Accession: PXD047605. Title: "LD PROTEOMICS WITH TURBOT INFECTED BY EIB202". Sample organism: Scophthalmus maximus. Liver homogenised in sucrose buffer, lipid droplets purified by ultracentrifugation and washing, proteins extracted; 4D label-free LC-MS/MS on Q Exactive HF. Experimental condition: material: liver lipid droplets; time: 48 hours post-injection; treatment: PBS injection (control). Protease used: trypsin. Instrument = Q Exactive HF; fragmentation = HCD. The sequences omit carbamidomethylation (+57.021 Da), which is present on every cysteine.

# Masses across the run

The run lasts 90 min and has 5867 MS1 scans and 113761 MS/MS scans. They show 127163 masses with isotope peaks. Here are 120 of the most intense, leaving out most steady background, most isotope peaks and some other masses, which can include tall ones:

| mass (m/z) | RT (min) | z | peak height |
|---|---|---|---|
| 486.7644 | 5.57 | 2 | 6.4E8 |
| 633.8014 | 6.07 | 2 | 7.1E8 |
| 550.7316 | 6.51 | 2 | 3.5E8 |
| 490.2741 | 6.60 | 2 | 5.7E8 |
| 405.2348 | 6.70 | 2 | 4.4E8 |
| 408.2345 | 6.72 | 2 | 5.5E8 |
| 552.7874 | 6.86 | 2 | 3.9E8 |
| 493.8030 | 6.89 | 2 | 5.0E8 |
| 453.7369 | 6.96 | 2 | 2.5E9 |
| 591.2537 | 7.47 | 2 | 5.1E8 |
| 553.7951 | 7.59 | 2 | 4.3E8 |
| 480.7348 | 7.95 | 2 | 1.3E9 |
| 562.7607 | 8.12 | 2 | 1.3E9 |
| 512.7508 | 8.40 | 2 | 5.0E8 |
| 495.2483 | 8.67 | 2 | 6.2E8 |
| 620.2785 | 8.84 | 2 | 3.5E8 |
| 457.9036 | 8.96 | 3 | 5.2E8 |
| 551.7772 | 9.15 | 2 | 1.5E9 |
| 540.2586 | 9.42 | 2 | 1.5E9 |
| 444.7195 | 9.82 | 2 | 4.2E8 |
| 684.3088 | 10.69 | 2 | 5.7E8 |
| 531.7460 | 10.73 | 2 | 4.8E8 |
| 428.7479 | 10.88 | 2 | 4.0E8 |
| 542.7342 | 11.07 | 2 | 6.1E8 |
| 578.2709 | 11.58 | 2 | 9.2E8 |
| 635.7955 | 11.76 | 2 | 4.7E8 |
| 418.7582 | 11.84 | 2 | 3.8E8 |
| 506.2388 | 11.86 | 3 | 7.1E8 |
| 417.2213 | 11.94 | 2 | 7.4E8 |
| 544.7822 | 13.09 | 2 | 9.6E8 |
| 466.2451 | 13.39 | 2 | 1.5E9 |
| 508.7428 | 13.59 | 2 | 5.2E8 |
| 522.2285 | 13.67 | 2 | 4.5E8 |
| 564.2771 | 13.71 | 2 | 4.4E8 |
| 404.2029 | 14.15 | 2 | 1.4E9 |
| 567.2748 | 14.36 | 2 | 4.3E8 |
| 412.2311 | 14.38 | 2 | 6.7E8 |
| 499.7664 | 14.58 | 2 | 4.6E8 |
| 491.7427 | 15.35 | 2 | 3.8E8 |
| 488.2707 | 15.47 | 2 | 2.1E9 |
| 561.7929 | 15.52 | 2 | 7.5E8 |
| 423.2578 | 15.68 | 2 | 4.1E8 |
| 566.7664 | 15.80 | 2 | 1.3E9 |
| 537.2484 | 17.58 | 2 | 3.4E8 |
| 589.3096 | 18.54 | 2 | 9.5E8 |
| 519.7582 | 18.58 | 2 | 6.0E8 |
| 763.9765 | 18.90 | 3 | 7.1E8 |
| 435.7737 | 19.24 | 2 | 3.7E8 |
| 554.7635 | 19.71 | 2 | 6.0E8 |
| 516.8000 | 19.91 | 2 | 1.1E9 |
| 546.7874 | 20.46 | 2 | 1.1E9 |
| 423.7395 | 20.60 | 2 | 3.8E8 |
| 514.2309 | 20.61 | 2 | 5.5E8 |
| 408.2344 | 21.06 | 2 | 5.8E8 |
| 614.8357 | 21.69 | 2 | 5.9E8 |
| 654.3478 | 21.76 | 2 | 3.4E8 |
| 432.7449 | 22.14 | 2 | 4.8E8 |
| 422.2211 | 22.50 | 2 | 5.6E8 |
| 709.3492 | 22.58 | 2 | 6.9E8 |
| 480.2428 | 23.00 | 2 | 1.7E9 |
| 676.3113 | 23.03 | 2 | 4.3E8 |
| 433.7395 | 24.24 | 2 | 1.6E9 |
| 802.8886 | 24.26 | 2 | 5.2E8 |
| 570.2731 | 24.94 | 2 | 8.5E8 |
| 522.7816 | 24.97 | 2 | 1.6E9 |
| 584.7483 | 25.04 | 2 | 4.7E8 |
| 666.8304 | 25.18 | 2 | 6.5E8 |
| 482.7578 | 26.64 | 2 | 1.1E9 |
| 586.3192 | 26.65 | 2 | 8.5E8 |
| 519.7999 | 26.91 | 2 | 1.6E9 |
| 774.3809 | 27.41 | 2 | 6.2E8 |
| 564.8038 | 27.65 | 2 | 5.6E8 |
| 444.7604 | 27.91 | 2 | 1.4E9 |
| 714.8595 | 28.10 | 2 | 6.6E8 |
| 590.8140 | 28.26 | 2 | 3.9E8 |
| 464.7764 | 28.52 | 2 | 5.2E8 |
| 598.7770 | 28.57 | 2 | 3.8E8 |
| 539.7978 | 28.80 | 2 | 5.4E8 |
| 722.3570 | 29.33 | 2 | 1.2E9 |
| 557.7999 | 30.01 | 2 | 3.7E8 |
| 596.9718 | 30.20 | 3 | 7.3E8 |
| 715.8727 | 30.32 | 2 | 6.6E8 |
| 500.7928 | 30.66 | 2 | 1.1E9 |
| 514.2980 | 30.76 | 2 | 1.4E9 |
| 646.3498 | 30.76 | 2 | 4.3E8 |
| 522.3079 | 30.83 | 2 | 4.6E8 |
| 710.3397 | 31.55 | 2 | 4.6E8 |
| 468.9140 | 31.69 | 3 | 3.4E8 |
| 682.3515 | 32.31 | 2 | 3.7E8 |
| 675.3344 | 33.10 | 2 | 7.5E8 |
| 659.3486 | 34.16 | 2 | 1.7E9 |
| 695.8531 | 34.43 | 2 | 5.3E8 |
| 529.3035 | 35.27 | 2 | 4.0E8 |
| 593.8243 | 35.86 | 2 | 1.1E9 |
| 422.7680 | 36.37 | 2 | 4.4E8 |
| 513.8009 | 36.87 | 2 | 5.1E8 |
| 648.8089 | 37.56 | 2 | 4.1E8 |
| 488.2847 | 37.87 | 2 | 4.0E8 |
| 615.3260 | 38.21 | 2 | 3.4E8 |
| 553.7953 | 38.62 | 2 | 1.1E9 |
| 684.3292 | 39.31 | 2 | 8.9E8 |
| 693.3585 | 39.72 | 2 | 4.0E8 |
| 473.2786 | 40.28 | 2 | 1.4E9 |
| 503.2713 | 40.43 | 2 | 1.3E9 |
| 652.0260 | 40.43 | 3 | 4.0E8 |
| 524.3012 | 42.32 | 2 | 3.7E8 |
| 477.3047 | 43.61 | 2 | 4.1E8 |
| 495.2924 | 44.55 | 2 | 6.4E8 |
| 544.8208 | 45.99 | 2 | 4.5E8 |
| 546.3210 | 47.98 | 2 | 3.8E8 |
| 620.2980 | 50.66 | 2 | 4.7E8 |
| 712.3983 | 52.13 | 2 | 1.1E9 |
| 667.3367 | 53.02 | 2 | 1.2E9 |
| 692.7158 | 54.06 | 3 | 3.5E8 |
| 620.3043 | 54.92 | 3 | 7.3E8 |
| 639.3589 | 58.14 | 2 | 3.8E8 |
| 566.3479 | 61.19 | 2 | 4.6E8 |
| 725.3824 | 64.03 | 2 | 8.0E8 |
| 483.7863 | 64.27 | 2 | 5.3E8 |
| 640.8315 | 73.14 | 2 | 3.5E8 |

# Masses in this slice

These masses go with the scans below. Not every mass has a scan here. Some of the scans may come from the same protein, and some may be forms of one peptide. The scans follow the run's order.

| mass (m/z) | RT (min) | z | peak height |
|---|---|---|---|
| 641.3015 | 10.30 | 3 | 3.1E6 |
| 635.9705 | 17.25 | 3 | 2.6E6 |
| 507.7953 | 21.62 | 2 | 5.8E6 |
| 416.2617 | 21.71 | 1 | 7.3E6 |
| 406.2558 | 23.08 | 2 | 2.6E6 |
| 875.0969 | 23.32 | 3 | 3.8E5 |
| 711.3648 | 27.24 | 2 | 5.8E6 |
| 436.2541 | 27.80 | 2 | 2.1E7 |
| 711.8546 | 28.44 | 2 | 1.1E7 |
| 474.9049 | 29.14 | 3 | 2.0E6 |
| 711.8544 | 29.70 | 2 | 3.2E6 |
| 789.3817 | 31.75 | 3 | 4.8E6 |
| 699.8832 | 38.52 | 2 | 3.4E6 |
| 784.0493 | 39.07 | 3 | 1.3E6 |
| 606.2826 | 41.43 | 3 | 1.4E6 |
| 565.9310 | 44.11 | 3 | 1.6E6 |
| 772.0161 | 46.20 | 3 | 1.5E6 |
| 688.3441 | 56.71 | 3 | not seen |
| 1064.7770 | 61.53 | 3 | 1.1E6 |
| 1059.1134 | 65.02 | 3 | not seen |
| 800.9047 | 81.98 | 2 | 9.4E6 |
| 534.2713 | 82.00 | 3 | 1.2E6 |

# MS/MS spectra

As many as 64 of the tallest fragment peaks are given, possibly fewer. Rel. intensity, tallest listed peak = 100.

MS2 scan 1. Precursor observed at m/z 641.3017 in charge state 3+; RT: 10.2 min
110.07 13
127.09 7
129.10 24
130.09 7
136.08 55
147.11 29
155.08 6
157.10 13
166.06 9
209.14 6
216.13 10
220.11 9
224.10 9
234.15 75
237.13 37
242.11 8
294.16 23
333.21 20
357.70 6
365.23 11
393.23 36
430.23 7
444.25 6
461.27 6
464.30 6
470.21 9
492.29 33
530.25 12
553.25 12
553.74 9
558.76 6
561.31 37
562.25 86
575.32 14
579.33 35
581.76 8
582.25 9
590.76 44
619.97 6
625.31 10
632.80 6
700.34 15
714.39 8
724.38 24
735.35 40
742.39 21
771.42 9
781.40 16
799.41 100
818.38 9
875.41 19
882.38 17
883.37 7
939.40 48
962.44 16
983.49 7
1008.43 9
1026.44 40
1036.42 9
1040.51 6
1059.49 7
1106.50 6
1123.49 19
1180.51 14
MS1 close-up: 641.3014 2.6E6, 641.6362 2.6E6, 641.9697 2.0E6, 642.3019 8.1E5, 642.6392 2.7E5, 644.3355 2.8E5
Identified fragments:
- y1, 147.11
- y2, 234.15
- y3, 333.21
- y4, 461.27
- y5, 575.32
- y6, 735.35
- y7, 882.38
- y8, 939.40
- y8^2+, 470.21
- y9, 1026.44
- y10, 1123.49
- y10^2+, 562.25
- y11, 1180.51
- y11^2+, 590.76
- b2, 237.13
- b3, 294.16
- b4, 393.23
- b5, 492.29
- b6, 579.33
- b7, 742.39
- b8, 799.41
- b10, 983.49
- b11, 1040.51
- y1-H2O, 129.10
- y1-NH3, 130.09
- y2-H2O, 216.13
- y4-NH3, 444.25
- y7-CH4SO, 818.38
- y8-CH4SO, 875.41
- y9-CH4SO, 962.44
- y9-H2O, 1008.43
- y10-CH4SO, 1059.49
- y10-CH4SO^2+, 530.25
- y10-H2O^2+, 553.25
- y10-NH3^2+, 553.74
- y11-CH4SO^2+, 558.76
- y11-H2O^2+, 581.76
- b6-H2O, 561.31
- b7-H2O, 724.38
- b8-H2O, 781.40
- a2, 209.14
- a4, 365.23
- a5, 464.30
- a7, 714.39
- precursor-CH4SO^3+, 619.97
- internal-GP-CO, 127.09
- internal-GP, 155.08
- internal-GV, 157.10
- internal-GPS-H2O, 224.10
- internal-GPS, 242.11
- imm(H), 110.07
- imm(Y), 136.08
- y11-H2O^2+ isotope, 582.25
Sequence: VHGVVSYGPSGM[Oxidation]CNQVSK, almost certain
Source protein: Putative elastase-1-like isoform 2 (SMAX5B_001688, A0A2U9CWS8)

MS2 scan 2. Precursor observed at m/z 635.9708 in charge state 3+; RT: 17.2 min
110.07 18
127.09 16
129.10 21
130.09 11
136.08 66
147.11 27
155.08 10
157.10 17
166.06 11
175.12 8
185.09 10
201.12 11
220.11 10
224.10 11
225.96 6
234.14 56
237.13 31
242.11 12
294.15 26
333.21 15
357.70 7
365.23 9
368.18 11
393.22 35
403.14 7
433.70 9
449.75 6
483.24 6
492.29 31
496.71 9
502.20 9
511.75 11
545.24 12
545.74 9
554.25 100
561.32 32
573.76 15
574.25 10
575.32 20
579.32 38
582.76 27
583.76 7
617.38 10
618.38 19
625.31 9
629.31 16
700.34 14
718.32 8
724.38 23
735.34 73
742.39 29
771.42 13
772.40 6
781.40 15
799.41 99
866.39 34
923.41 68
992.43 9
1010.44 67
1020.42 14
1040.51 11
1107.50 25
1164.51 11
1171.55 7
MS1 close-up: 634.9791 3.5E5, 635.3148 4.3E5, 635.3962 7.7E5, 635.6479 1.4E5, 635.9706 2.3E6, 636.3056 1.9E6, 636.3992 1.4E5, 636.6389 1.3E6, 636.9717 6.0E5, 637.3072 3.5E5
Relative to scan 1, this peptide measures about 15.99 Da lighter. The peaks in common include scan 1's b7, b8, b11, y1, y2, y3, y5 and y6. Shifted by that mass, divided by the ion's charge: that scan's y7 to 866.39, y8 to 923.41, y9 to 1010.44, y10 to 1107.50, y10^2+ to 554.25.
Identified fragments:
- y1, 147.11
- y2, 234.14
- y3, 333.21
- y5, 575.32
- y6, 735.34
- y6^2+, 368.18
- y7, 866.39
- y7^2+, 433.70
- y8, 923.41
- y9, 1010.44
- y10, 1107.50
- y10^2+, 554.25
- y11, 1164.51
- y11^2+, 582.76
- b2, 237.13
- b3, 294.15
- b4, 393.22
- b5, 492.29
- b6, 579.32
- b7, 742.39
- b8, 799.41
- b11, 1040.51
- b12, 1171.55
- y1-H2O, 129.10
- y1-NH3, 130.09
- y6-NH3, 718.32
- y9-H2O, 992.43
- y9-H2O^2+, 496.71
- y10-H2O^2+, 545.24
- y10-NH3^2+, 545.74
- y11-H2O^2+, 573.76
- y11-NH3^2+, 574.25
- b6-H2O, 561.32
- b7-H2O, 724.38
- b8-H2O, 781.40
- b10-H2O^2+, 483.24
- b11-H2O^2+, 511.75
- a4, 365.23
- a8, 771.42
- internal-GP-CO, 127.09
- internal-GP, 155.08
- internal-GV, 157.10
- internal-PS, 185.09
- internal-GPS-H2O, 224.10
- internal-GPS, 242.11
- internal-CNQ, 403.14
- imm(H), 110.07
- imm(Y), 136.08
Sequence: VHGVVSYGPSGMCNQVSK, almost certain
Source protein: Putative elastase-1-like isoform 2 (SMAX5B_001688, A0A2U9CWS8)

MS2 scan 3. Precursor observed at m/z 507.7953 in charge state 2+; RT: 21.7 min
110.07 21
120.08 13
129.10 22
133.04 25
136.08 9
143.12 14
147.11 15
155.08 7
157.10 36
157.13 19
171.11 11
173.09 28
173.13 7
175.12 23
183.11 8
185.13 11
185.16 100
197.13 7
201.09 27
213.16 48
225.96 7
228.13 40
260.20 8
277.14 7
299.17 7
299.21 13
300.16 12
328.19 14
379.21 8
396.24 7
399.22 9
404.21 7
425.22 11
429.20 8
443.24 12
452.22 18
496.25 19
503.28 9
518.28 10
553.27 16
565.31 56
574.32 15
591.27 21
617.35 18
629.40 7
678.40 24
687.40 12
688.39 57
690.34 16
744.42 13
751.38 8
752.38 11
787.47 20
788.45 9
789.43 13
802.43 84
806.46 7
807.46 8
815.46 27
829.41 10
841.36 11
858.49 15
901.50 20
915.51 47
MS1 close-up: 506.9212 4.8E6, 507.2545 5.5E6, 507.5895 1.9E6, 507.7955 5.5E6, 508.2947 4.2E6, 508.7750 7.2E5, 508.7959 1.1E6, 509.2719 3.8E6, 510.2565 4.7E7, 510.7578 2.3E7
Identified fragments:
- y1, 147.11
- y2, 260.20
- y4, 518.28
- y5, 617.35
- y6, 688.39
- y8, 858.49
- y9, 915.51
- b2, 157.10
- b3, 228.13
- a2, 129.10
- internal-GAVA, 299.17
- internal-AVE, 300.16
- internal-VAVE, 399.22
- internal-AVEE, 429.20
Sequence: VGAVAVEEIK, almost certain
Source protein: non-specific serine/threonine protein kinase (stk38a, A0A8D3C2B7)

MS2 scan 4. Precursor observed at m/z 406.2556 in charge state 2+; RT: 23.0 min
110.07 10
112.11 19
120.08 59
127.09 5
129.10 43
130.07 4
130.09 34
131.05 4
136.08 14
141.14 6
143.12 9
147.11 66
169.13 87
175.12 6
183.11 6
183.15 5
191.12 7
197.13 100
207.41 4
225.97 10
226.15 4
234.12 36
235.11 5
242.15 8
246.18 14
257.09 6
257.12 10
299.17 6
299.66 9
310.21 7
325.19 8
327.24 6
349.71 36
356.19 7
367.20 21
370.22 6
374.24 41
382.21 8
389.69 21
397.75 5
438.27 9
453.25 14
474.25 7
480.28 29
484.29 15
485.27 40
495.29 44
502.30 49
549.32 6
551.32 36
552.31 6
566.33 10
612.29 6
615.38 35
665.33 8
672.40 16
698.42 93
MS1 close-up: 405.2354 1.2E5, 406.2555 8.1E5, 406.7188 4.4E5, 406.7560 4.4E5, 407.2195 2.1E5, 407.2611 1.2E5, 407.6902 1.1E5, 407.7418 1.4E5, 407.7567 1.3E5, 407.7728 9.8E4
Identified fragments: no assignments
Sequence: no peptide assigned

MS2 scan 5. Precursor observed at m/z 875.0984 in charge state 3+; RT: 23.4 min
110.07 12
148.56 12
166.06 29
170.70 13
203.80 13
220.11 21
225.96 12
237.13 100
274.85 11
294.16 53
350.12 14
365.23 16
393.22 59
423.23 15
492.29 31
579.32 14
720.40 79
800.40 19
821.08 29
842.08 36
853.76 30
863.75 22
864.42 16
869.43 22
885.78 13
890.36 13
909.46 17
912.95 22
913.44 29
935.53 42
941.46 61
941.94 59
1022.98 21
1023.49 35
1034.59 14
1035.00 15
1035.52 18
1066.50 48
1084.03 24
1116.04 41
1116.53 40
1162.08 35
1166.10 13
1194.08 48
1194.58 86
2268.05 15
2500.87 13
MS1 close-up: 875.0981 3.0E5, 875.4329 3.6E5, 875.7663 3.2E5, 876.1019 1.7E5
Relative to scan 1, this peptide measures about 701.39 Da heavier. Shared peaks include that scan's b2, b3, b4, b5 and b6. Moved by the same mass, divided by the ion's charge: that scan's y2 to 935.53 (y8 here), y3 to 1034.59 (y9 here), y10^2+ to 912.95 (y16^2+ here), y11^2+ to 941.46 (y17^2+ here).
Identified fragments:
- y3, 423.23
- y6, 720.40
- y8, 935.53
- y9, 1034.59
- y15^2+, 864.42
- y16^2+, 912.95
- y17^2+, 941.46
- y18^2+, 1022.98
- y19^2+, 1066.50
- y20^2+, 1116.04
- y22^2+, 1194.08
- b2, 237.13
- b3, 294.16
- b4, 393.22
- b5, 492.29
- b6, 579.32
- y20-CH4SO^2+, 1084.03
- y22-CH4SO^2+, 1162.08
- a4, 365.23
- precursor-CH4SO^3+, 853.76
- precursor-NH3^3+, 869.43
- imm(H), 110.07
- y16^2+ isotope, 913.44
- y18^2+ isotope, 1023.49
- y22^2+ isotope, 1194.58
Sequence: VHGVVSYGPSGM[Oxidation]CNQVSKPTVFTR, almost certain
Source protein: Putative elastase-1-like isoform 2 (SMAX5B_001688, A0A2U9CWS8)

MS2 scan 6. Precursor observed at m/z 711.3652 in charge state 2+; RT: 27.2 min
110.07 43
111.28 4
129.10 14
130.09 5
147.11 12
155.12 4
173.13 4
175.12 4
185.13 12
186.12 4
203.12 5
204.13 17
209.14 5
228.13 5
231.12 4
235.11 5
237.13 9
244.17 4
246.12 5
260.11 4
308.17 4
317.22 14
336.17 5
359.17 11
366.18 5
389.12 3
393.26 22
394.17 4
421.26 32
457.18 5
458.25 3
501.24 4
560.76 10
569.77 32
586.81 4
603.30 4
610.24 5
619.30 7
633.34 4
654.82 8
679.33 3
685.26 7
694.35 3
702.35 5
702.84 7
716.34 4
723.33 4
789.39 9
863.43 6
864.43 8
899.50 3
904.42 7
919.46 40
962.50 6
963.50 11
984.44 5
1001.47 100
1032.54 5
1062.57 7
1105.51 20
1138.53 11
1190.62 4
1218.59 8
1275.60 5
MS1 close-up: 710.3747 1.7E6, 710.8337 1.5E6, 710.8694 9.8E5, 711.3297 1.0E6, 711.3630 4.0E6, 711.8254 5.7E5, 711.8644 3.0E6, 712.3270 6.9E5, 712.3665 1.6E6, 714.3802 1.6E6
Identified fragments:
- y1, 147.11
- y2, 204.13
- y3, 317.22
- y7, 789.39
- y8, 904.42
- y9, 1001.47
- y9^2+, 501.24
- y10, 1138.53
- y10^2+, 569.77
- y11^2+, 619.30
- y12^2+, 654.82
- b2, 185.13
- b4, 421.26
- b6, 633.34
- b10, 1105.51
- b11, 1218.59
- y1-H2O, 129.10
- y1-NH3, 130.09
- y2-H2O, 186.12
- y9-NH3, 984.44
- y10-H2O^2+, 560.76
- a4, 393.26
- precursor-H2O^2+, 702.35
- internal-VH-CO, 209.14
- internal-VH, 237.13
- internal-AVH, 308.17
- internal-PDWNGD, 685.26
- imm(H), 110.07
Sequence: IAVHPDWNGDLGK, almost certain
Source protein: Putative elastase-1-like isoform 2 (SMAX5B_001688, A0A2U9CWS8)

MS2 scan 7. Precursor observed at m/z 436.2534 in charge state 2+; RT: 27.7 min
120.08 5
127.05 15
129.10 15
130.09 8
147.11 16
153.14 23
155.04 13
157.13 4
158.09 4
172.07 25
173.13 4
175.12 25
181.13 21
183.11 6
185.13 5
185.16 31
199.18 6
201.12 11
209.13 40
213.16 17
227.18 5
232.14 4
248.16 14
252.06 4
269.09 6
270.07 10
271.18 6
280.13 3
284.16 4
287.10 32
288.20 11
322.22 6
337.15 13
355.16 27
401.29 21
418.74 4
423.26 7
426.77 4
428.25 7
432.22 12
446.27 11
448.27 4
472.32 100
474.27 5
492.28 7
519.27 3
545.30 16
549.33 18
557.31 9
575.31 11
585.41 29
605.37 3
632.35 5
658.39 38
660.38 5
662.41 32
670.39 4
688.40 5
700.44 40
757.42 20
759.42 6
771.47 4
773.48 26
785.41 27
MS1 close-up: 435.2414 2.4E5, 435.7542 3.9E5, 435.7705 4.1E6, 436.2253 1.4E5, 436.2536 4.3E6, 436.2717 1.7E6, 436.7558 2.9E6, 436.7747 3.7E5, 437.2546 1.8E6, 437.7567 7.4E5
Identified fragments:
- y1, 175.12
- y2, 288.20
- y3, 401.29
- y4, 472.32
- y5, 585.41
- y6, 700.44
- b2, 172.07
- b3, 287.10
- y1-NH3, 158.09
- y2-NH3, 271.18
- b2-NH3, 155.04
- b3-H2O, 269.09
- b3-NH3, 270.07
Sequence: GNDIALLR, almost certain
Source protein: Putative elastase-1-like isoform 2 (SMAX5B_001688, A0A2U9CWS8)

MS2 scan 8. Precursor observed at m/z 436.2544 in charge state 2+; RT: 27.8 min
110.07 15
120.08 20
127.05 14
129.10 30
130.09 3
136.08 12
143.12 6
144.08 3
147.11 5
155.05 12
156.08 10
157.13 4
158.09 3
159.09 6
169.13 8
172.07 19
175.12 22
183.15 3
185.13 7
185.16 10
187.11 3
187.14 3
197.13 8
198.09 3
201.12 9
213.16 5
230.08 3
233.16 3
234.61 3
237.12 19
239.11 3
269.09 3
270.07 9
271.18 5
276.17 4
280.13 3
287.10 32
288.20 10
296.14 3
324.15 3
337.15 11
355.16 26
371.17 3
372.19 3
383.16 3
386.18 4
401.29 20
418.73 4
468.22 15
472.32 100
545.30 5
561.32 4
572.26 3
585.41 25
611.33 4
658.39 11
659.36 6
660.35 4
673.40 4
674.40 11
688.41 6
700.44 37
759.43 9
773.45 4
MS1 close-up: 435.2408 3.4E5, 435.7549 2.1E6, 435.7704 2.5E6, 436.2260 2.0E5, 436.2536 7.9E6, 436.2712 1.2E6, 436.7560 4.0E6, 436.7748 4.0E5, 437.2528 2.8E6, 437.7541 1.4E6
Same precursor as scan 7 and at about the same time. Recurring here: scan 7's b2, b3, y1, y2, y3, y4, y5 and y6.
Identified fragments:
- y1, 175.12
- y2, 288.20
- y3, 401.29
- y4, 472.32
- y5, 585.41
- y6, 700.44
- b2, 172.07
- b3, 287.10
- y1-NH3, 158.09
- y2-NH3, 271.18
- b2-NH3, 155.05
- b3-H2O, 269.09
- b3-NH3, 270.07
- b4-NH3, 383.16
- a2, 144.08
- internal-IA-CO, 157.13
- internal-IA, 185.13
- internal-ND, 230.08
Sequence: GNDIALLR, almost certain
Source protein: Putative elastase-1-like isoform 2 (SMAX5B_001688, A0A2U9CWS8)

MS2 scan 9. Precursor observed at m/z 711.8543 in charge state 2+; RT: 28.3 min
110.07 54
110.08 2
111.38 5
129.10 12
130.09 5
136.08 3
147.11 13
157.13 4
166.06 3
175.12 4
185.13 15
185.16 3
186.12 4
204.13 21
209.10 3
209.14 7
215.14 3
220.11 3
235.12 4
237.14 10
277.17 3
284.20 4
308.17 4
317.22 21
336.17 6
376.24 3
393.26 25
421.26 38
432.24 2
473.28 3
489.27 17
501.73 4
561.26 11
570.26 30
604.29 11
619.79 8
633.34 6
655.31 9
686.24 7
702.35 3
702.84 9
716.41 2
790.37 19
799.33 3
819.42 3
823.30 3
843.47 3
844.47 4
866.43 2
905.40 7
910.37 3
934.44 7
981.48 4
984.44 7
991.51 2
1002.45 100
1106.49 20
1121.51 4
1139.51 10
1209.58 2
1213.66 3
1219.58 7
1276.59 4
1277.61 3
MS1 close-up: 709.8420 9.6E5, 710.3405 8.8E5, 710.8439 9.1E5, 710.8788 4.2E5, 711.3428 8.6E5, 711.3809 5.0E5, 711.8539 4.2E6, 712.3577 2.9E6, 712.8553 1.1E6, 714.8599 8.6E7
Relative to scan 6, this peptide measures about 0.98 Da heavier. Recurring here: scan 6's b2, b4, b6, y1, y2 and y3. Moved by the same mass: that scan's b10 to 1106.49, b11 to 1219.58, y7 to 790.37, y8 to 905.40, y9 to 1002.45.
Identified fragments:
- y1, 147.11
- y2, 204.13
- y3, 317.22
- y4, 432.24
- y5, 489.27
- y6, 604.29
- y7, 790.37
- y8, 905.40
- y9, 1002.45
- y9^2+, 501.73
- y10, 1139.51
- y10^2+, 570.26
- y11^2+, 619.79
- y12^2+, 655.31
- b2, 185.13
- b3, 284.20
- b4, 421.26
- b6, 633.34
- b7, 819.42
- b8, 934.44
- b10, 1106.49
- b11, 1219.58
- b12, 1276.59
- y1-H2O, 129.10
- y1-NH3, 130.09
- y2-H2O, 186.12
- y9-H2O, 984.44
- y10-H2O, 1121.51
- y10-H2O^2+, 561.26
- a2, 157.13
- a4, 393.26
- internal-VH-CO, 209.14
- internal-HP, 235.12
- internal-VH, 237.14
- internal-AVH, 308.17
- internal-PDWN[Deamidated]GD, 686.24
- imm(H), 110.07
Sequence: IAVHPDWN[Deamidated]GDLGK, almost certain
Source protein: Putative elastase-1-like isoform 2 (SMAX5B_001688, A0A2U9CWS8)

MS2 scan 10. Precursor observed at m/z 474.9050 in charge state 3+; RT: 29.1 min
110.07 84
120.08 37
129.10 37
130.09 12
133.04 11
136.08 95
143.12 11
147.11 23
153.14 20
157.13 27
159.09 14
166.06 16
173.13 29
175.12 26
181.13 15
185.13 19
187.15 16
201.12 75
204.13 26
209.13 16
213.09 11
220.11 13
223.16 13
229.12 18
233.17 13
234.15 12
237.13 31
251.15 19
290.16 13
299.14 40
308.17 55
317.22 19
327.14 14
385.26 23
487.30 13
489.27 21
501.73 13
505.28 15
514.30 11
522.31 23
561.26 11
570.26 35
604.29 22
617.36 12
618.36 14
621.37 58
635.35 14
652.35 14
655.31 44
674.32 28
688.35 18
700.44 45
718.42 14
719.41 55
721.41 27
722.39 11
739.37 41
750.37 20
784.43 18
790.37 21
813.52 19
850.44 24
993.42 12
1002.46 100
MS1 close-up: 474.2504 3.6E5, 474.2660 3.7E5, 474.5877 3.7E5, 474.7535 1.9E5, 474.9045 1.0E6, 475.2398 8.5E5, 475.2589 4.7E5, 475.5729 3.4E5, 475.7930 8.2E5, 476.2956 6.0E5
The same neutral mass as scan 9, in a different charge state. The peaks in common include that scan's y3, y5, y6, y7, y9, y9^2+, y10^2+ and y12^2+.
Identified fragments:
- y1, 147.11
- y2, 204.13
- y3, 317.22
- y5, 489.27
- y6, 604.29
- y7, 790.37
- y9, 1002.46
- y9^2+, 501.73
- y10^2+, 570.26
- y12^2+, 655.31
- b2, 185.13
- y1-H2O, 129.10
- y1-NH3, 130.09
- y10-H2O^2+, 561.26
- b6-H2O^2+, 308.17
- a2, 157.13
- imm(H), 110.07
- imm(W), 159.09
Sequence: IAVHPDWN[Deamidated]GDLGK, almost certain
Source protein: Putative elastase-1-like isoform 2 (SMAX5B_001688, A0A2U9CWS8)

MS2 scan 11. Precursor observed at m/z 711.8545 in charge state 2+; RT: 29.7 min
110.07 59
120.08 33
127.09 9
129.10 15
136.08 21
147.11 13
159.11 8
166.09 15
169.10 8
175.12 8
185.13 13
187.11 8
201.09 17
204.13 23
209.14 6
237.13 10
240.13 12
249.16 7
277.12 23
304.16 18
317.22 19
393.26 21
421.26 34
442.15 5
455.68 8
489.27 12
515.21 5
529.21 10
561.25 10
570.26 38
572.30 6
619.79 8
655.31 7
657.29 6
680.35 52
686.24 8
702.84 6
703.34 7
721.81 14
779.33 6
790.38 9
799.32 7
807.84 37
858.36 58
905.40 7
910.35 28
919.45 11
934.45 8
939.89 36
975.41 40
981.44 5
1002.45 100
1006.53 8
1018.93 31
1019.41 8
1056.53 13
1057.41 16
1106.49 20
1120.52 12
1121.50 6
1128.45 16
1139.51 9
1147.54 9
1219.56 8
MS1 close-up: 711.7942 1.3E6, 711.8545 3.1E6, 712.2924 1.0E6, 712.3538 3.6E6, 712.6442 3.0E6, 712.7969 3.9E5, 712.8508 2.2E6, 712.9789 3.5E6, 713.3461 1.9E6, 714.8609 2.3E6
The same precursor as scan 9. The peaks in common include that scan's y5, y7, y8, y9, y10, y10^2+, y11^2+ and y12^2+.
Identified fragments:
- y1, 147.11
- y2, 204.13
- y3, 317.22
- y5, 489.27
- y7, 790.38
- y8, 905.40
- y9, 1002.45
- y10, 1139.51
- y10^2+, 570.26
- y11^2+, 619.79
- y12^2+, 655.31
- b2, 185.13
- b4, 421.26
- b8, 934.45
- b10, 1106.49
- y1-H2O, 129.10
- y2-NH3, 187.11
- y10-H2O, 1121.50
- y10-H2O^2+, 561.25
- a4, 393.26
- precursor-H2O^2+, 702.84
- precursor-NH3^2+, 703.34
- internal-PDWN[Deamidated]GD, 686.24
- imm(H), 110.07
Sequence: IAVHPDWN[Deamidated]GDLGK, almost certain
Source protein: Putative elastase-1-like isoform 2 (SMAX5B_001688, A0A2U9CWS8)

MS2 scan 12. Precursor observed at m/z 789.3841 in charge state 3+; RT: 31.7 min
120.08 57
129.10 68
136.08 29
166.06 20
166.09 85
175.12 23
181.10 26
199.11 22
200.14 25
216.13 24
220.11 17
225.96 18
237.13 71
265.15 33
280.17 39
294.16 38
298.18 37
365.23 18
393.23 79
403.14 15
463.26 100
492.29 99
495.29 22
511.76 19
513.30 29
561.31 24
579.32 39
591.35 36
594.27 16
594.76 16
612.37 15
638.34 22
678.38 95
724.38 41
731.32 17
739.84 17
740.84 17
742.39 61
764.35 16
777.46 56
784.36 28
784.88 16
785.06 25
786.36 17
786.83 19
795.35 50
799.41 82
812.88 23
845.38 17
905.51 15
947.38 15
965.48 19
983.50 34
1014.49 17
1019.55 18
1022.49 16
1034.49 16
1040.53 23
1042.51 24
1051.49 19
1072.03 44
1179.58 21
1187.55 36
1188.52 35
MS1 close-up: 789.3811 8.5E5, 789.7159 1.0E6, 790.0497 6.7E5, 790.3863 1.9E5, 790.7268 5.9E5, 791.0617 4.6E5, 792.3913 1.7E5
Against scan 5, the neutral mass is about 257.14 Da lighter. The peaks in common include that scan's b2, b3, b4, b5 and b6. Shifted by that mass, divided by the ion's charge: scan 5's y3 to 166.09 (y1 here), y6 to 463.26 (y4 here), y8 to 678.38 (y6 here), y9 to 777.46 (y7 here), y16^2+ to 784.36 (y14^2+ here).
Identified fragments:
- y1, 166.09
- y2, 265.15
- y4, 463.26
- y5, 591.35
- y6, 678.38
- y7, 777.46
- y8, 905.51
- y9, 1019.55
- y10, 1179.58
- y14^2+, 784.36
- y15^2+, 812.88
- b2, 237.13
- b3, 294.16
- b4, 393.23
- b5, 492.29
- b6, 579.32
- b7, 742.39
- b8, 799.41
- b10, 983.50
- b12, 1187.55
- b12^2+, 594.27
- b14^2+, 731.32
- b15^2+, 795.35
- b20^2+, 1051.49
- b6-H2O, 561.31
- b7-H2O, 724.38
- b10-H2O, 965.48
- b11-H2O^2+, 511.76
- b15-NH3^2+, 786.83
- a4, 365.23
- internal-PT-H2O, 181.10
- internal-PT, 199.11
- internal-SK, 216.13
- internal-PTV-H2O, 280.17
- internal-PTV, 298.18
- internal-CNQ, 403.14
- imm(F), 120.08
- imm(Y), 136.08
Sequence: VHGVVSYGPSGM[Oxidation]CNQVSKPTVF, almost certain
Source protein: Putative elastase-1-like isoform 2 (SMAX5B_001688, A0A2U9CWS8)

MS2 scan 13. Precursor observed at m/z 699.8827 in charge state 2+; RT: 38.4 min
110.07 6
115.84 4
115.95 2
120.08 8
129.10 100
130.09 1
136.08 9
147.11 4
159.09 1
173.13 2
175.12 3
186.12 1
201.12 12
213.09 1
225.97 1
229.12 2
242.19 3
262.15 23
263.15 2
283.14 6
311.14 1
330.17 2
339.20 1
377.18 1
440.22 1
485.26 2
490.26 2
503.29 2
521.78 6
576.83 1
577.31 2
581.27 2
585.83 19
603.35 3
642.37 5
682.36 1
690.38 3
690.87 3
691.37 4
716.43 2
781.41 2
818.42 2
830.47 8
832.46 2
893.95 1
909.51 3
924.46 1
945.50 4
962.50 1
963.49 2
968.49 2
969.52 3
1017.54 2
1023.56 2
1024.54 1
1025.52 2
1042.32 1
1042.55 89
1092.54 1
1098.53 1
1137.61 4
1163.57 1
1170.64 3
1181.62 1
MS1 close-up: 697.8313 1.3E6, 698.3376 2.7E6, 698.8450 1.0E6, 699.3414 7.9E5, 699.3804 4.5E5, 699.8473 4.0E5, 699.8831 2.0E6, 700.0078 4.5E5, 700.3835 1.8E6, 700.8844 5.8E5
Identified fragments:
- y1, 175.12
- y2, 262.15
- y3, 377.18
- y4, 490.26
- y5, 603.35
- y6, 716.43
- y7, 830.47
- y8, 945.50
- y9, 1042.55
- y9^2+, 521.78
- y10, 1170.64
- y10^2+, 585.83
- y11^2+, 642.37
- b2, 229.12
- b8, 909.51
- b10, 1137.61
- y9-H2O, 1024.54
- y9-NH3, 1025.52
- y10-H2O^2+, 576.83
- y10-NH3^2+, 577.31
- b3-H2O, 339.20
- a2, 201.12
- precursor-NH3^2+, 691.37
- internal-PD, 213.09
- internal-IK, 242.19
- internal-PDNL, 440.22
Sequence: DIKPDNLLLDSR, almost certain
Source protein: non-specific serine/threonine protein kinase (stk38a, A0A8D3C2B7)

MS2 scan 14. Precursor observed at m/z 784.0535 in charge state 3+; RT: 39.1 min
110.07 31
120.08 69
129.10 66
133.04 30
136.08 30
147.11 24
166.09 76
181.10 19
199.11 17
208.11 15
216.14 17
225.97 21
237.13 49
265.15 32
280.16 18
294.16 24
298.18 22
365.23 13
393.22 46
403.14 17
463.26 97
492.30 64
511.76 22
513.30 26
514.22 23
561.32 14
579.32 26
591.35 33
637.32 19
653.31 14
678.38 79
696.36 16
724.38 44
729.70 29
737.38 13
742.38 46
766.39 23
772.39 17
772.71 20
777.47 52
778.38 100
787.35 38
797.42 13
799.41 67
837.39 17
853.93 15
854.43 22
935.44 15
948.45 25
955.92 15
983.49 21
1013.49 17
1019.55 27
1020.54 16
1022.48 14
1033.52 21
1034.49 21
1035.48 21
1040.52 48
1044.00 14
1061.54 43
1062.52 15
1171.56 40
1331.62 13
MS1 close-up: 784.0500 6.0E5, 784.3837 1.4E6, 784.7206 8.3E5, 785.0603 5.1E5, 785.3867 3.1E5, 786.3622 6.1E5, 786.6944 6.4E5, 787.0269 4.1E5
Against scan 12, the neutral mass is about 15.99 Da lighter. The peaks in common include scan 12's b8, b10, y1, y2, y4, y5, y6 and y9. Moved by the same mass, divided by the ion's charge: scan 12's b12 to 1171.56, b15^2+ to 787.35.
Identified fragments:
- y1, 166.09
- y2, 265.15
- y4, 463.26
- y5, 591.35
- y6, 678.38
- y9, 1019.55
- b2, 237.13
- b3, 294.16
- b4, 393.22
- b5, 492.30
- b6, 579.32
- b7, 742.38
- b8, 799.41
- b10, 983.49
- b11, 1040.52
- b12, 1171.56
- b15^2+, 787.35
- b6-H2O, 561.32
- b7-H2O, 724.38
- b11-H2O^2+, 511.76
- b18-H2O^2+, 935.44
- b20-H2O^2+, 1034.49
- a4, 365.23
- precursor-NH3^3+, 778.38
- internal-PT-H2O, 181.10
- internal-PT, 199.11
- internal-SK, 216.14
- internal-PTV-H2O, 280.16
- internal-PTV, 298.18
- internal-CNQ, 403.14
- imm(H), 110.07
- imm(F), 120.08
- imm(C(cam)), 133.04
- imm(Y), 136.08
Sequence: VHGVVSYGPSGMCNQVSKPTVF, almost certain
Source protein: Putative elastase-1-like isoform 2 (SMAX5B_001688, A0A2U9CWS8)

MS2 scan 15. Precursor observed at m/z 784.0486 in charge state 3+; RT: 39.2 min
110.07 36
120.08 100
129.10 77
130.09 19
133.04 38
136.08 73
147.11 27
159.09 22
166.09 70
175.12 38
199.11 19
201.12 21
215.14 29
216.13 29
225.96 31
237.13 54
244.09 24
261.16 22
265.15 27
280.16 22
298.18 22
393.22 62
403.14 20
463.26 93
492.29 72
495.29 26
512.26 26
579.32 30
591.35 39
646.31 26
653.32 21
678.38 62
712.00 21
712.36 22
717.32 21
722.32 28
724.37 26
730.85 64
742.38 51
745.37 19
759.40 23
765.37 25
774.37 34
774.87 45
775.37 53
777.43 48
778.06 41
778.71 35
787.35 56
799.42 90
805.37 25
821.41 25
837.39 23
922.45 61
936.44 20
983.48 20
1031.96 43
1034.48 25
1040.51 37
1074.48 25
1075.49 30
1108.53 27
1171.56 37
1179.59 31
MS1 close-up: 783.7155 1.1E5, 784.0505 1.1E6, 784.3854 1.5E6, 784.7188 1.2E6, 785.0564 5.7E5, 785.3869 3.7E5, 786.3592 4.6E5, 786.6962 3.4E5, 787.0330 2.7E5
Same precursor as scan 14 and at about the same time. The peaks in common include that scan's b11, b12, b15^2+, y1, y2, y4, y5 and y6.
Identified fragments:
- y1, 166.09
- y2, 265.15
- y4, 463.26
- y5, 591.35
- y6, 678.38
- y10, 1179.59
- b2, 237.13
- b4, 393.22
- b5, 492.29
- b6, 579.32
- b7, 742.38
- b8, 799.42
- b10, 983.48
- b11, 1040.51
- b12, 1171.56
- b15^2+, 787.35
- b7-H2O, 724.37
- b20-H2O^2+, 1034.48
- internal-PT, 199.11
- internal-TV, 201.12
- internal-SK, 216.13
- internal-PTV-H2O, 280.16
- internal-PTV, 298.18
- imm(H), 110.07
- imm(F), 120.08
- imm(C(cam)), 133.04
- imm(Y), 136.08
Sequence: VHGVVSYGPSGMCNQVSKPTVF, almost certain
Source protein: Putative elastase-1-like isoform 2 (SMAX5B_001688, A0A2U9CWS8)

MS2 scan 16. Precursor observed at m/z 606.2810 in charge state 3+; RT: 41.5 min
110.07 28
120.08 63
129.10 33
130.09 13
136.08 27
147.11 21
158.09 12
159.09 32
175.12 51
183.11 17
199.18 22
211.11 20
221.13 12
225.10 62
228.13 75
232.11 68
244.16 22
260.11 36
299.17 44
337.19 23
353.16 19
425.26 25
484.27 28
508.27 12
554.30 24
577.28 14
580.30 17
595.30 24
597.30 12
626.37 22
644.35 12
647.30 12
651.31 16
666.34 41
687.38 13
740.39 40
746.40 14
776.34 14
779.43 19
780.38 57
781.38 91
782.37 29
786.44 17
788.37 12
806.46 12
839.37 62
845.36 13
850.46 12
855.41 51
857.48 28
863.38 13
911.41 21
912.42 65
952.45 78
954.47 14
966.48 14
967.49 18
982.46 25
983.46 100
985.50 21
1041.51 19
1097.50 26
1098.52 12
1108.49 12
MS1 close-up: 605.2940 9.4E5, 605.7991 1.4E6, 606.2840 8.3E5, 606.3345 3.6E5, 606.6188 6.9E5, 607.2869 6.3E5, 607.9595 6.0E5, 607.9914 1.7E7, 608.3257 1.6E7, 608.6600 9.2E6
Identified fragments:
- y1, 175.12
- y3, 425.26
- y4, 554.30
- y5, 740.39
- y6, 855.41
- y7, 954.47
- y8, 1041.51
- y13^3+, 577.28
- b2, 225.10
- b3, 353.16
- b5, 647.30
- b6, 776.34
- y1-NH3, 158.09
- y12-NH3^2+, 788.37
- b7-H2O, 845.36
- imm(H), 110.07
- imm(F), 120.08
- imm(W), 159.09
Sequence: SHQFFESVDWEHIR, highly likely
Source protein: a variant or close relative of non-specific serine/threonine protein kinase (stk38a, A0A8D3C2B7)
Probably mixed in: LNAMNSAFWR (2+), giving b2 228.13, b3 299.17, y3 508.27, y6 780.38, y8 982.46

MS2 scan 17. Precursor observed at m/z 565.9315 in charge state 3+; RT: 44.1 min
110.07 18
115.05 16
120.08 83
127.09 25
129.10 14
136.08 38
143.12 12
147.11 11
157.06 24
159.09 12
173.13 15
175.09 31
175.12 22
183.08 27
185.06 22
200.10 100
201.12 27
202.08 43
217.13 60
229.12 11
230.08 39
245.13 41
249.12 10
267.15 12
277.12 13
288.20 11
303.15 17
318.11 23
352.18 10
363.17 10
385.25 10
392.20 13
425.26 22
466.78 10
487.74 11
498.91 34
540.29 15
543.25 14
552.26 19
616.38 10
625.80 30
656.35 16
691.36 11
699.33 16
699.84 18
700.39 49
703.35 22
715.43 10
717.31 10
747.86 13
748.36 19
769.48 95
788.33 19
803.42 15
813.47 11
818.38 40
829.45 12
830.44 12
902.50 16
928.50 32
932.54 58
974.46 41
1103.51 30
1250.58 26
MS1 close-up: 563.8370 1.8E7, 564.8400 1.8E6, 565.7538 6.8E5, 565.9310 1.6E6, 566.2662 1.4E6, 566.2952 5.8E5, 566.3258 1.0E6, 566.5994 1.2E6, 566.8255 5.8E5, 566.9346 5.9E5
Identified fragments:
- y1, 175.12
- y2, 288.20
- y3, 425.26
- y4, 540.29
- y5, 703.35
- y5^2+, 352.18
- y6, 818.38
- y8, 974.46
- y8^2+, 487.74
- y9, 1103.51
- y9^2+, 552.26
- y10, 1250.58
- y10^2+, 625.80
- y11^2+, 699.33
- y12^2+, 747.86
- y12^3+, 498.91
- b2, 202.08
- y9-H2O^2+, 543.25
- b2-NH3, 185.06
- internal-PFF, 392.20
- imm(H), 110.07
- imm(F), 120.08
- imm(Y), 136.08
- y11^2+ isotope, 699.84
- y12^2+ isotope, 748.36
Sequence: SNPFFEGVDYDHIR, almost certain
Source protein: non-specific serine/threonine protein kinase (stk38a, A0A8D3C2B7)

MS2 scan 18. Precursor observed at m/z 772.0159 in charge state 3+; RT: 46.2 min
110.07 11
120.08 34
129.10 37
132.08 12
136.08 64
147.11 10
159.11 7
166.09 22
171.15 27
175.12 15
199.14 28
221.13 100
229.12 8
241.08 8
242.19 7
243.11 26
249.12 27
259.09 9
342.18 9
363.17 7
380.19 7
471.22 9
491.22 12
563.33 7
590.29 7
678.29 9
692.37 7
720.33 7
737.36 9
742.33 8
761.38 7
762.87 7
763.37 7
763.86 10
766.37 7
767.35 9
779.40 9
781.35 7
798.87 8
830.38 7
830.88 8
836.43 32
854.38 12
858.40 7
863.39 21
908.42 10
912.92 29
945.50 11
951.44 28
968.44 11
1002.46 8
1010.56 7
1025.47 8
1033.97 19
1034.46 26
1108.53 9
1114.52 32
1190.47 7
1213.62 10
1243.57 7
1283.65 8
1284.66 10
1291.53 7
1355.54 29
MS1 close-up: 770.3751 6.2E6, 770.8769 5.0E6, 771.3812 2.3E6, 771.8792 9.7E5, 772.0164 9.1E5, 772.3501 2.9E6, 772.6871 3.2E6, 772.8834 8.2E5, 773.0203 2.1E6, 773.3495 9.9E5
Identified fragments:
- y1, 175.12
- y4, 563.33
- y5, 692.37
- y6, 779.40
- y7, 836.43
- y8, 951.44
- y9, 1114.52
- b2, 199.14
- b7, 761.38
- b8, 908.42
- a2, 171.15
- imm(F), 120.08
- imm(Y), 136.08
Sequence: VVVGEYNM[Oxidation]YEYDGSEQFIR, almost certain
Source protein: Putative elastase-1-like isoform 2 (SMAX5B_001688, A0A2U9CWS8)

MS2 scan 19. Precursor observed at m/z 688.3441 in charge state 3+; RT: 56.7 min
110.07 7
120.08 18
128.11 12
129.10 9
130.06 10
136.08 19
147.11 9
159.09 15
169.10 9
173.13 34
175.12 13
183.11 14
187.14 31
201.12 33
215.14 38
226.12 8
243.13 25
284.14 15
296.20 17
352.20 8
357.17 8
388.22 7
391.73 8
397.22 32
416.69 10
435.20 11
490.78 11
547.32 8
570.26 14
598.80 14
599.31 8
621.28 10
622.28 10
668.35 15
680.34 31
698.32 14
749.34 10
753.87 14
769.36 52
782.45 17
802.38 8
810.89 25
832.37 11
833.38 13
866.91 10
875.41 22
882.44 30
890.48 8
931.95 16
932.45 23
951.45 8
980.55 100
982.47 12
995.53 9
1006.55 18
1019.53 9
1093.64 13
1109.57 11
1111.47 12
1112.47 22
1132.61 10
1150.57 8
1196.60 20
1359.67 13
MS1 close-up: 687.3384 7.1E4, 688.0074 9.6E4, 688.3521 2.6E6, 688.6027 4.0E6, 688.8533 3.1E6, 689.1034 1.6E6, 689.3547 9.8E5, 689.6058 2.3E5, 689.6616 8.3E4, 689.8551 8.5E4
Identified fragments:
- y1, 175.12
- y4, 570.26
- y5, 698.32
- y6, 769.36
- y7, 882.44
- y8, 995.53
- y9, 1109.57
- y10, 1196.60
- y10^2+, 598.80
- y11, 1359.67
- y11^2+, 680.34
- y12^2+, 753.87
- y13^2+, 810.89
- y14^2+, 875.41
- y15^2+, 931.95
- y16^2+, 982.47
- b2, 201.12
- y13-NH3^2+, 802.38
- y14-NH3^2+, 866.91
- b2-H2O, 183.11
- b3-H2O, 296.20
- a2, 173.13
- internal-TL-CO, 187.14
- internal-TL, 215.14
- internal-LE, 243.13
- internal-LEN, 357.17
- imm(H), 110.07
- imm(F), 120.08
- imm(Y), 136.08
- y15^2+ isotope, 932.45
Sequence: VTLENFYSNLIAQHEER, almost certain
Source protein: non-specific serine/threonine protein kinase (stk38a, A0A8D3C2B7)

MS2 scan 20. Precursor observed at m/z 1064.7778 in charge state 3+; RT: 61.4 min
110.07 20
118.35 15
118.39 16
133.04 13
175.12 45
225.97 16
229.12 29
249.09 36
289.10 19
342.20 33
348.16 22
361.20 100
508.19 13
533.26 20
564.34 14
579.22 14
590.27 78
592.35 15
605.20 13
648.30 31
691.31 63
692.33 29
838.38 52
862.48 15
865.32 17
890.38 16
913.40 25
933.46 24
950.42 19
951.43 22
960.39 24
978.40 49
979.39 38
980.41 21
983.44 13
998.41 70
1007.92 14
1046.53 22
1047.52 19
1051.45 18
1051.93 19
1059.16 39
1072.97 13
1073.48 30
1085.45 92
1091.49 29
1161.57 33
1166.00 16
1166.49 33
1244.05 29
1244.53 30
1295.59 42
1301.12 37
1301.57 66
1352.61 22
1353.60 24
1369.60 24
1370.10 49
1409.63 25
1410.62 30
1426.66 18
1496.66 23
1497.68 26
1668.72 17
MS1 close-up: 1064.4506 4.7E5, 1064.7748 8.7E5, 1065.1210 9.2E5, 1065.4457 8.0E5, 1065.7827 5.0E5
Identified fragments:
- y1, 175.12
- y2, 361.20
- y4, 533.26
- y5, 590.27
- y6, 691.31
- y7, 838.38
- y8, 998.41
- y9, 1085.45
- y11, 1295.59
- y11^2+, 648.30
- y12, 1352.61
- y13, 1409.63
- y14, 1496.66
- y16, 1668.72
- y18^2+, 979.39
- y19^2+, 1007.92
- b2, 249.09
- b3, 348.16
- b4, 508.19
- b5, 579.22
- b9, 865.32
- b10, 978.40
- b11, 1091.49
- y8-H2O, 980.41
- y17-H2O^2+, 890.38
- b10-H2O, 960.39
- b11-H2O, 1073.48
- internal-CAG, 289.10
- imm(C(cam)), 133.04
- y12 isotope, 1353.60
Sequence: TM[Oxidation]VCAGGDGIISGCQ[Deamidated]GDSGGPLSCFTGGDWR, more likely than not / TM[Oxidation]VCAGGDGIISGCQGDSGGPLSCFTGGDWR picked at isotope +1, less likely
The 1 Da shift has two readings: isotope or deamidation.
Source protein: Putative elastase-1-like isoform 2 (SMAX5B_001688, A0A2U9CWS8)

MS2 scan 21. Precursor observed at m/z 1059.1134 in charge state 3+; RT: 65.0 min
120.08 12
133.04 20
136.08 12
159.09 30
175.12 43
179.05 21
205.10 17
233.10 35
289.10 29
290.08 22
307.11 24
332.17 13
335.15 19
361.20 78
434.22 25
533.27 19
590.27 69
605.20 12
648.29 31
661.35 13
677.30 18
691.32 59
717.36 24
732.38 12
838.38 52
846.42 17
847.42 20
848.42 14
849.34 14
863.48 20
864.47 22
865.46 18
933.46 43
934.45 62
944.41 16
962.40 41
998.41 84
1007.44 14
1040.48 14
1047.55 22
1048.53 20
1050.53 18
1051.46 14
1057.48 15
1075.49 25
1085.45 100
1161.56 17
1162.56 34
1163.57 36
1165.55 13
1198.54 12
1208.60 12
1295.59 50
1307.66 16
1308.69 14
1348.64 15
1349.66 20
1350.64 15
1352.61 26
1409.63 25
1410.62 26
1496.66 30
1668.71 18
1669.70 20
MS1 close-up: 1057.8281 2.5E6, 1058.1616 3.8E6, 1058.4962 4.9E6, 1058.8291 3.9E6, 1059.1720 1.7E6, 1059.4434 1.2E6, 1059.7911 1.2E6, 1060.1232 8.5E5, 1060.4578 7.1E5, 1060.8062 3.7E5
Identified fragments:
- y1, 175.12
- y2, 361.20
- y5, 590.27
- y6, 691.32
- y7, 838.38
- y8, 998.41
- y9, 1085.45
- y10, 1198.54
- y11, 1295.59
- y11^2+, 648.29
- y12, 1352.61
- y13, 1409.63
- y14, 1496.66
- y16, 1668.71
- b2, 233.10
- b3, 332.17
- b10, 962.40
- b11, 1075.49
- b11-H2O, 1057.48
- a2, 205.10
- internal-CQ, 289.10
- imm(F), 120.08
- imm(C(cam)), 133.04
- imm(W), 159.09
- y16 isotope, 1669.70
Sequence: TMVCAGGDGIISGCQGDSGGPLSCFTGGDWR, almost certain
Source protein: Putative elastase-1-like isoform 2 (SMAX5B_001688, A0A2U9CWS8)

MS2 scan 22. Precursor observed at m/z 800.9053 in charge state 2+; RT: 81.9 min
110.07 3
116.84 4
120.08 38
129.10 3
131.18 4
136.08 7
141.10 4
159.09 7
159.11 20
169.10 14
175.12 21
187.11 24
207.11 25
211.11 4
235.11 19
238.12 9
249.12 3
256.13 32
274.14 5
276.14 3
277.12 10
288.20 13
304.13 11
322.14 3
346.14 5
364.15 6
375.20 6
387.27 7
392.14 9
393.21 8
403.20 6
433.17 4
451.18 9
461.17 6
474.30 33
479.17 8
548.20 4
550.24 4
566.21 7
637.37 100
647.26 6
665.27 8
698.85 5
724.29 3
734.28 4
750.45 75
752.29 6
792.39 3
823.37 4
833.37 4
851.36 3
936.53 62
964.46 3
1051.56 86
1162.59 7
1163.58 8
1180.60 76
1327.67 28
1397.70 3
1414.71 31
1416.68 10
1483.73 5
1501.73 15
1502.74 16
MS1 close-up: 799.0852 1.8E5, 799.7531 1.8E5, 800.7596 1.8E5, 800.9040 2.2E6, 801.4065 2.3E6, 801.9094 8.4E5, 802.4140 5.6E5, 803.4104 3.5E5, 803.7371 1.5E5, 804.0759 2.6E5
Identified fragments:
- y1, 175.12
- y2, 288.20
- y3, 387.27
- y4, 474.30
- y5, 637.37
- y6, 750.45
- y7, 936.53
- y8, 1051.56
- y9, 1180.60
- y10, 1327.67
- y11, 1414.71
- y12, 1501.73
- b2, 187.11
- b3, 274.14
- b7, 851.36
- y9-H2O, 1162.59
- y9-NH3, 1163.58
- y11-H2O^2+, 698.85
- y12-H2O, 1483.73
- b2-H2O, 169.10
- b3-H2O, 256.13
- b4-H2O, 403.20
- a2, 159.11
- a7, 823.37
- precursor-NH3^2+, 792.39
- internal-SF-CO, 207.11
- internal-SF, 235.11
- internal-FE-CO, 249.12
- internal-FE, 277.12
- internal-SSF-H2O, 304.13
- internal-SSF, 322.14
- internal-SFE-H2O, 346.14
- internal-SFE, 364.15
- internal-FED, 392.14
- internal-SSFE, 451.18
- internal-SFED, 479.17
- imm(F), 120.08
- imm(Y), 136.08
- imm(W), 159.09
- y12 isotope, 1502.74
Sequence: VSSFEDWIYSVIR, almost certain
Source protein: Putative elastase-1-like isoform 2 (SMAX5B_001688, A0A2U9CWS8)

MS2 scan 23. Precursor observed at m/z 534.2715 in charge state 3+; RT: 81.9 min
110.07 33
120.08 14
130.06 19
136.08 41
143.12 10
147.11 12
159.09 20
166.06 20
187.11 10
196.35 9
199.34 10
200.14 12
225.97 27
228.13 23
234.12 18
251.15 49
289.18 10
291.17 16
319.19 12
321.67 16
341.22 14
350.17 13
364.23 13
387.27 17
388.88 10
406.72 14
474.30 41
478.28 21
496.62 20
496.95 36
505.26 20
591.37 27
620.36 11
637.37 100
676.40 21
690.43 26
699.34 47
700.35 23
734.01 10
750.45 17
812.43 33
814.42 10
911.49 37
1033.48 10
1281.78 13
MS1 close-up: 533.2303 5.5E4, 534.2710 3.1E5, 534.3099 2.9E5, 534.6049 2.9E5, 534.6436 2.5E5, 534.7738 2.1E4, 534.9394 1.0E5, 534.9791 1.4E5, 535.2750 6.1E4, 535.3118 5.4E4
Same neutral mass as scan 22, in a different charge state and at about the same time. Recurring here: scan 22's b2, y3, y4, y5 and y6.
Identified fragments:
- y3, 387.27
- y4, 474.30
- y5, 637.37
- y5^2+, 319.19
- y6, 750.45
- b2, 187.11
- y11-NH3^2+, 699.34
- internal-YSV, 350.17
- imm(F), 120.08
- imm(Y), 136.08
- imm(W), 159.09
Sequence: VSSFEDWIYSVIR, highly likely
Source protein: Putative elastase-1-like isoform 2 (SMAX5B_001688, A0A2U9CWS8)

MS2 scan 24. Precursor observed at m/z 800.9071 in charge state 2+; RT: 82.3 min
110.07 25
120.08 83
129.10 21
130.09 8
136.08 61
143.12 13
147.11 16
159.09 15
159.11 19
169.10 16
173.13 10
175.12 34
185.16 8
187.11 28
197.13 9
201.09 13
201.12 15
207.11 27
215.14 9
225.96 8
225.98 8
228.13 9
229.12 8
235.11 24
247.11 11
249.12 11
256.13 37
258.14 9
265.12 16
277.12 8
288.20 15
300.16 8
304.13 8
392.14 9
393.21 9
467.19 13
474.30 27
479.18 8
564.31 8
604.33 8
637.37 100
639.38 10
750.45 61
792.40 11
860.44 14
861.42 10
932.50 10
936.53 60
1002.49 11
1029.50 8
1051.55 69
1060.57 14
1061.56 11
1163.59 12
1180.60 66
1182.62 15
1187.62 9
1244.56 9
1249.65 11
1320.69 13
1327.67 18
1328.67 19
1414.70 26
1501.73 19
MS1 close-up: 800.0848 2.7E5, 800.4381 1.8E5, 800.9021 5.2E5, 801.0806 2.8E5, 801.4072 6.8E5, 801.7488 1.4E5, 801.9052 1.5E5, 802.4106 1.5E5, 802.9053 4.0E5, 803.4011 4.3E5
The same precursor as scan 22 and at about the same time. Shared peaks include that scan's y5, y6, y7, y8, y9, y10, y11 and y12.
Identified fragments:
- y1, 175.12
- y2, 288.20
- y4, 474.30
- y5, 637.37
- y6, 750.45
- y7, 936.53
- y8, 1051.55
- y9, 1180.60
- y10, 1327.67
- y11, 1414.70
- y12, 1501.73
- b2, 187.11
- b2-H2O, 169.10
- b3-H2O, 256.13
- a2, 159.11
- precursor-NH3^2+, 792.40
- internal-SF-CO, 207.11
- internal-SF, 235.11
- internal-FE-CO, 249.12
- internal-FE, 277.12
- internal-FED, 392.14
- imm(F), 120.08
- imm(Y), 136.08
- imm(W), 159.09
- y10 isotope, 1328.67
Sequence: VSSFEDWIYSVIR, almost certain
Source protein: Putative elastase-1-like isoform 2 (SMAX5B_001688, A0A2U9CWS8)

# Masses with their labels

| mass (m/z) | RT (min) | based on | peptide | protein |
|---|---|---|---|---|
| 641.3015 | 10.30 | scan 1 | VHGVVSYGPSGM[Oxidation]CNQVSK | Putative elastase-1-like isoform 2 (A0A2U9CWS8) |
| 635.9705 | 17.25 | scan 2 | VHGVVSYGPSGMCNQVSK | Putative elastase-1-like isoform 2 (A0A2U9CWS8) |
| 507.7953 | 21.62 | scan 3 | VGAVAVEEIK | stk38a |
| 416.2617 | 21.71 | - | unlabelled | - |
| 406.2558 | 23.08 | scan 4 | unlabelled | - |
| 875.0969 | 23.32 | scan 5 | VHGVVSYGPSGM[Oxidation]CNQVSKPTVFTR | Putative elastase-1-like isoform 2 (A0A2U9CWS8) |
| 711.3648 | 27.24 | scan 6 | IAVHPDWNGDLGK | Putative elastase-1-like isoform 2 (A0A2U9CWS8) |
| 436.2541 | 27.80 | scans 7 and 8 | GNDIALLR | Putative elastase-1-like isoform 2 (A0A2U9CWS8) |
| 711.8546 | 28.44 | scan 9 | IAVHPDWN[Deamidated]GDLGK | Putative elastase-1-like isoform 2 (A0A2U9CWS8) |
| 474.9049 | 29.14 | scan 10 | IAVHPDWN[Deamidated]GDLGK | Putative elastase-1-like isoform 2 (A0A2U9CWS8) |
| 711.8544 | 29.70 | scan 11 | IAVHPDWN[Deamidated]GDLGK | Putative elastase-1-like isoform 2 (A0A2U9CWS8) |
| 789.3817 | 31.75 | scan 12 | VHGVVSYGPSGM[Oxidation]CNQVSKPTVF | Putative elastase-1-like isoform 2 (A0A2U9CWS8) |
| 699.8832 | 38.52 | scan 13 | DIKPDNLLLDSR | stk38a |
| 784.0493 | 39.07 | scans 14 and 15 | VHGVVSYGPSGMCNQVSKPTVF | Putative elastase-1-like isoform 2 (A0A2U9CWS8) |
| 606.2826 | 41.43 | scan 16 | SHQFFESVDWEHIR | a variant or close relative of stk38a |
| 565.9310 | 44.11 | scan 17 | SNPFFEGVDYDHIR | stk38a |
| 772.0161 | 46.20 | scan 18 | VVVGEYNM[Oxidation]YEYDGSEQFIR | Putative elastase-1-like isoform 2 (A0A2U9CWS8) |
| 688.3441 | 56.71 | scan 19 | VTLENFYSNLIAQHEER | stk38a |
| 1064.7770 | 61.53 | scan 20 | TM[Oxidation]VCAGGDGIISGCQ[Deamidated]GDSGGPLSCFTGGDWR (uncertain) | Putative elastase-1-like isoform 2 (A0A2U9CWS8) |
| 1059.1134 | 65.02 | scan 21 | TMVCAGGDGIISGCQGDSGGPLSCFTGGDWR | Putative elastase-1-like isoform 2 (A0A2U9CWS8) |
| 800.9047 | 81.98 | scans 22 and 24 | VSSFEDWIYSVIR | Putative elastase-1-like isoform 2 (A0A2U9CWS8) |
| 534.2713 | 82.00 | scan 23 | VSSFEDWIYSVIR | Putative elastase-1-like isoform 2 (A0A2U9CWS8) |

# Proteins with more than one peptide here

- Scans 1, 2, 5, 6, 7, 8, 9, 10, 11, 12, 14, 15, 18, 20, 21, 22, 23 and 24: 8 peptides of Putative elastase-1-like isoform 2 (SMAX5B_001688, A0A2U9CWS8). These scans cover residues 87-105, 109-129 and 202-269 of its 271 residues.
- Scans 3, 13, 16, 17 and 19: 5 peptides of non-specific serine/threonine protein kinase (stk38a, A0A8D3C2B7) or of its close relatives.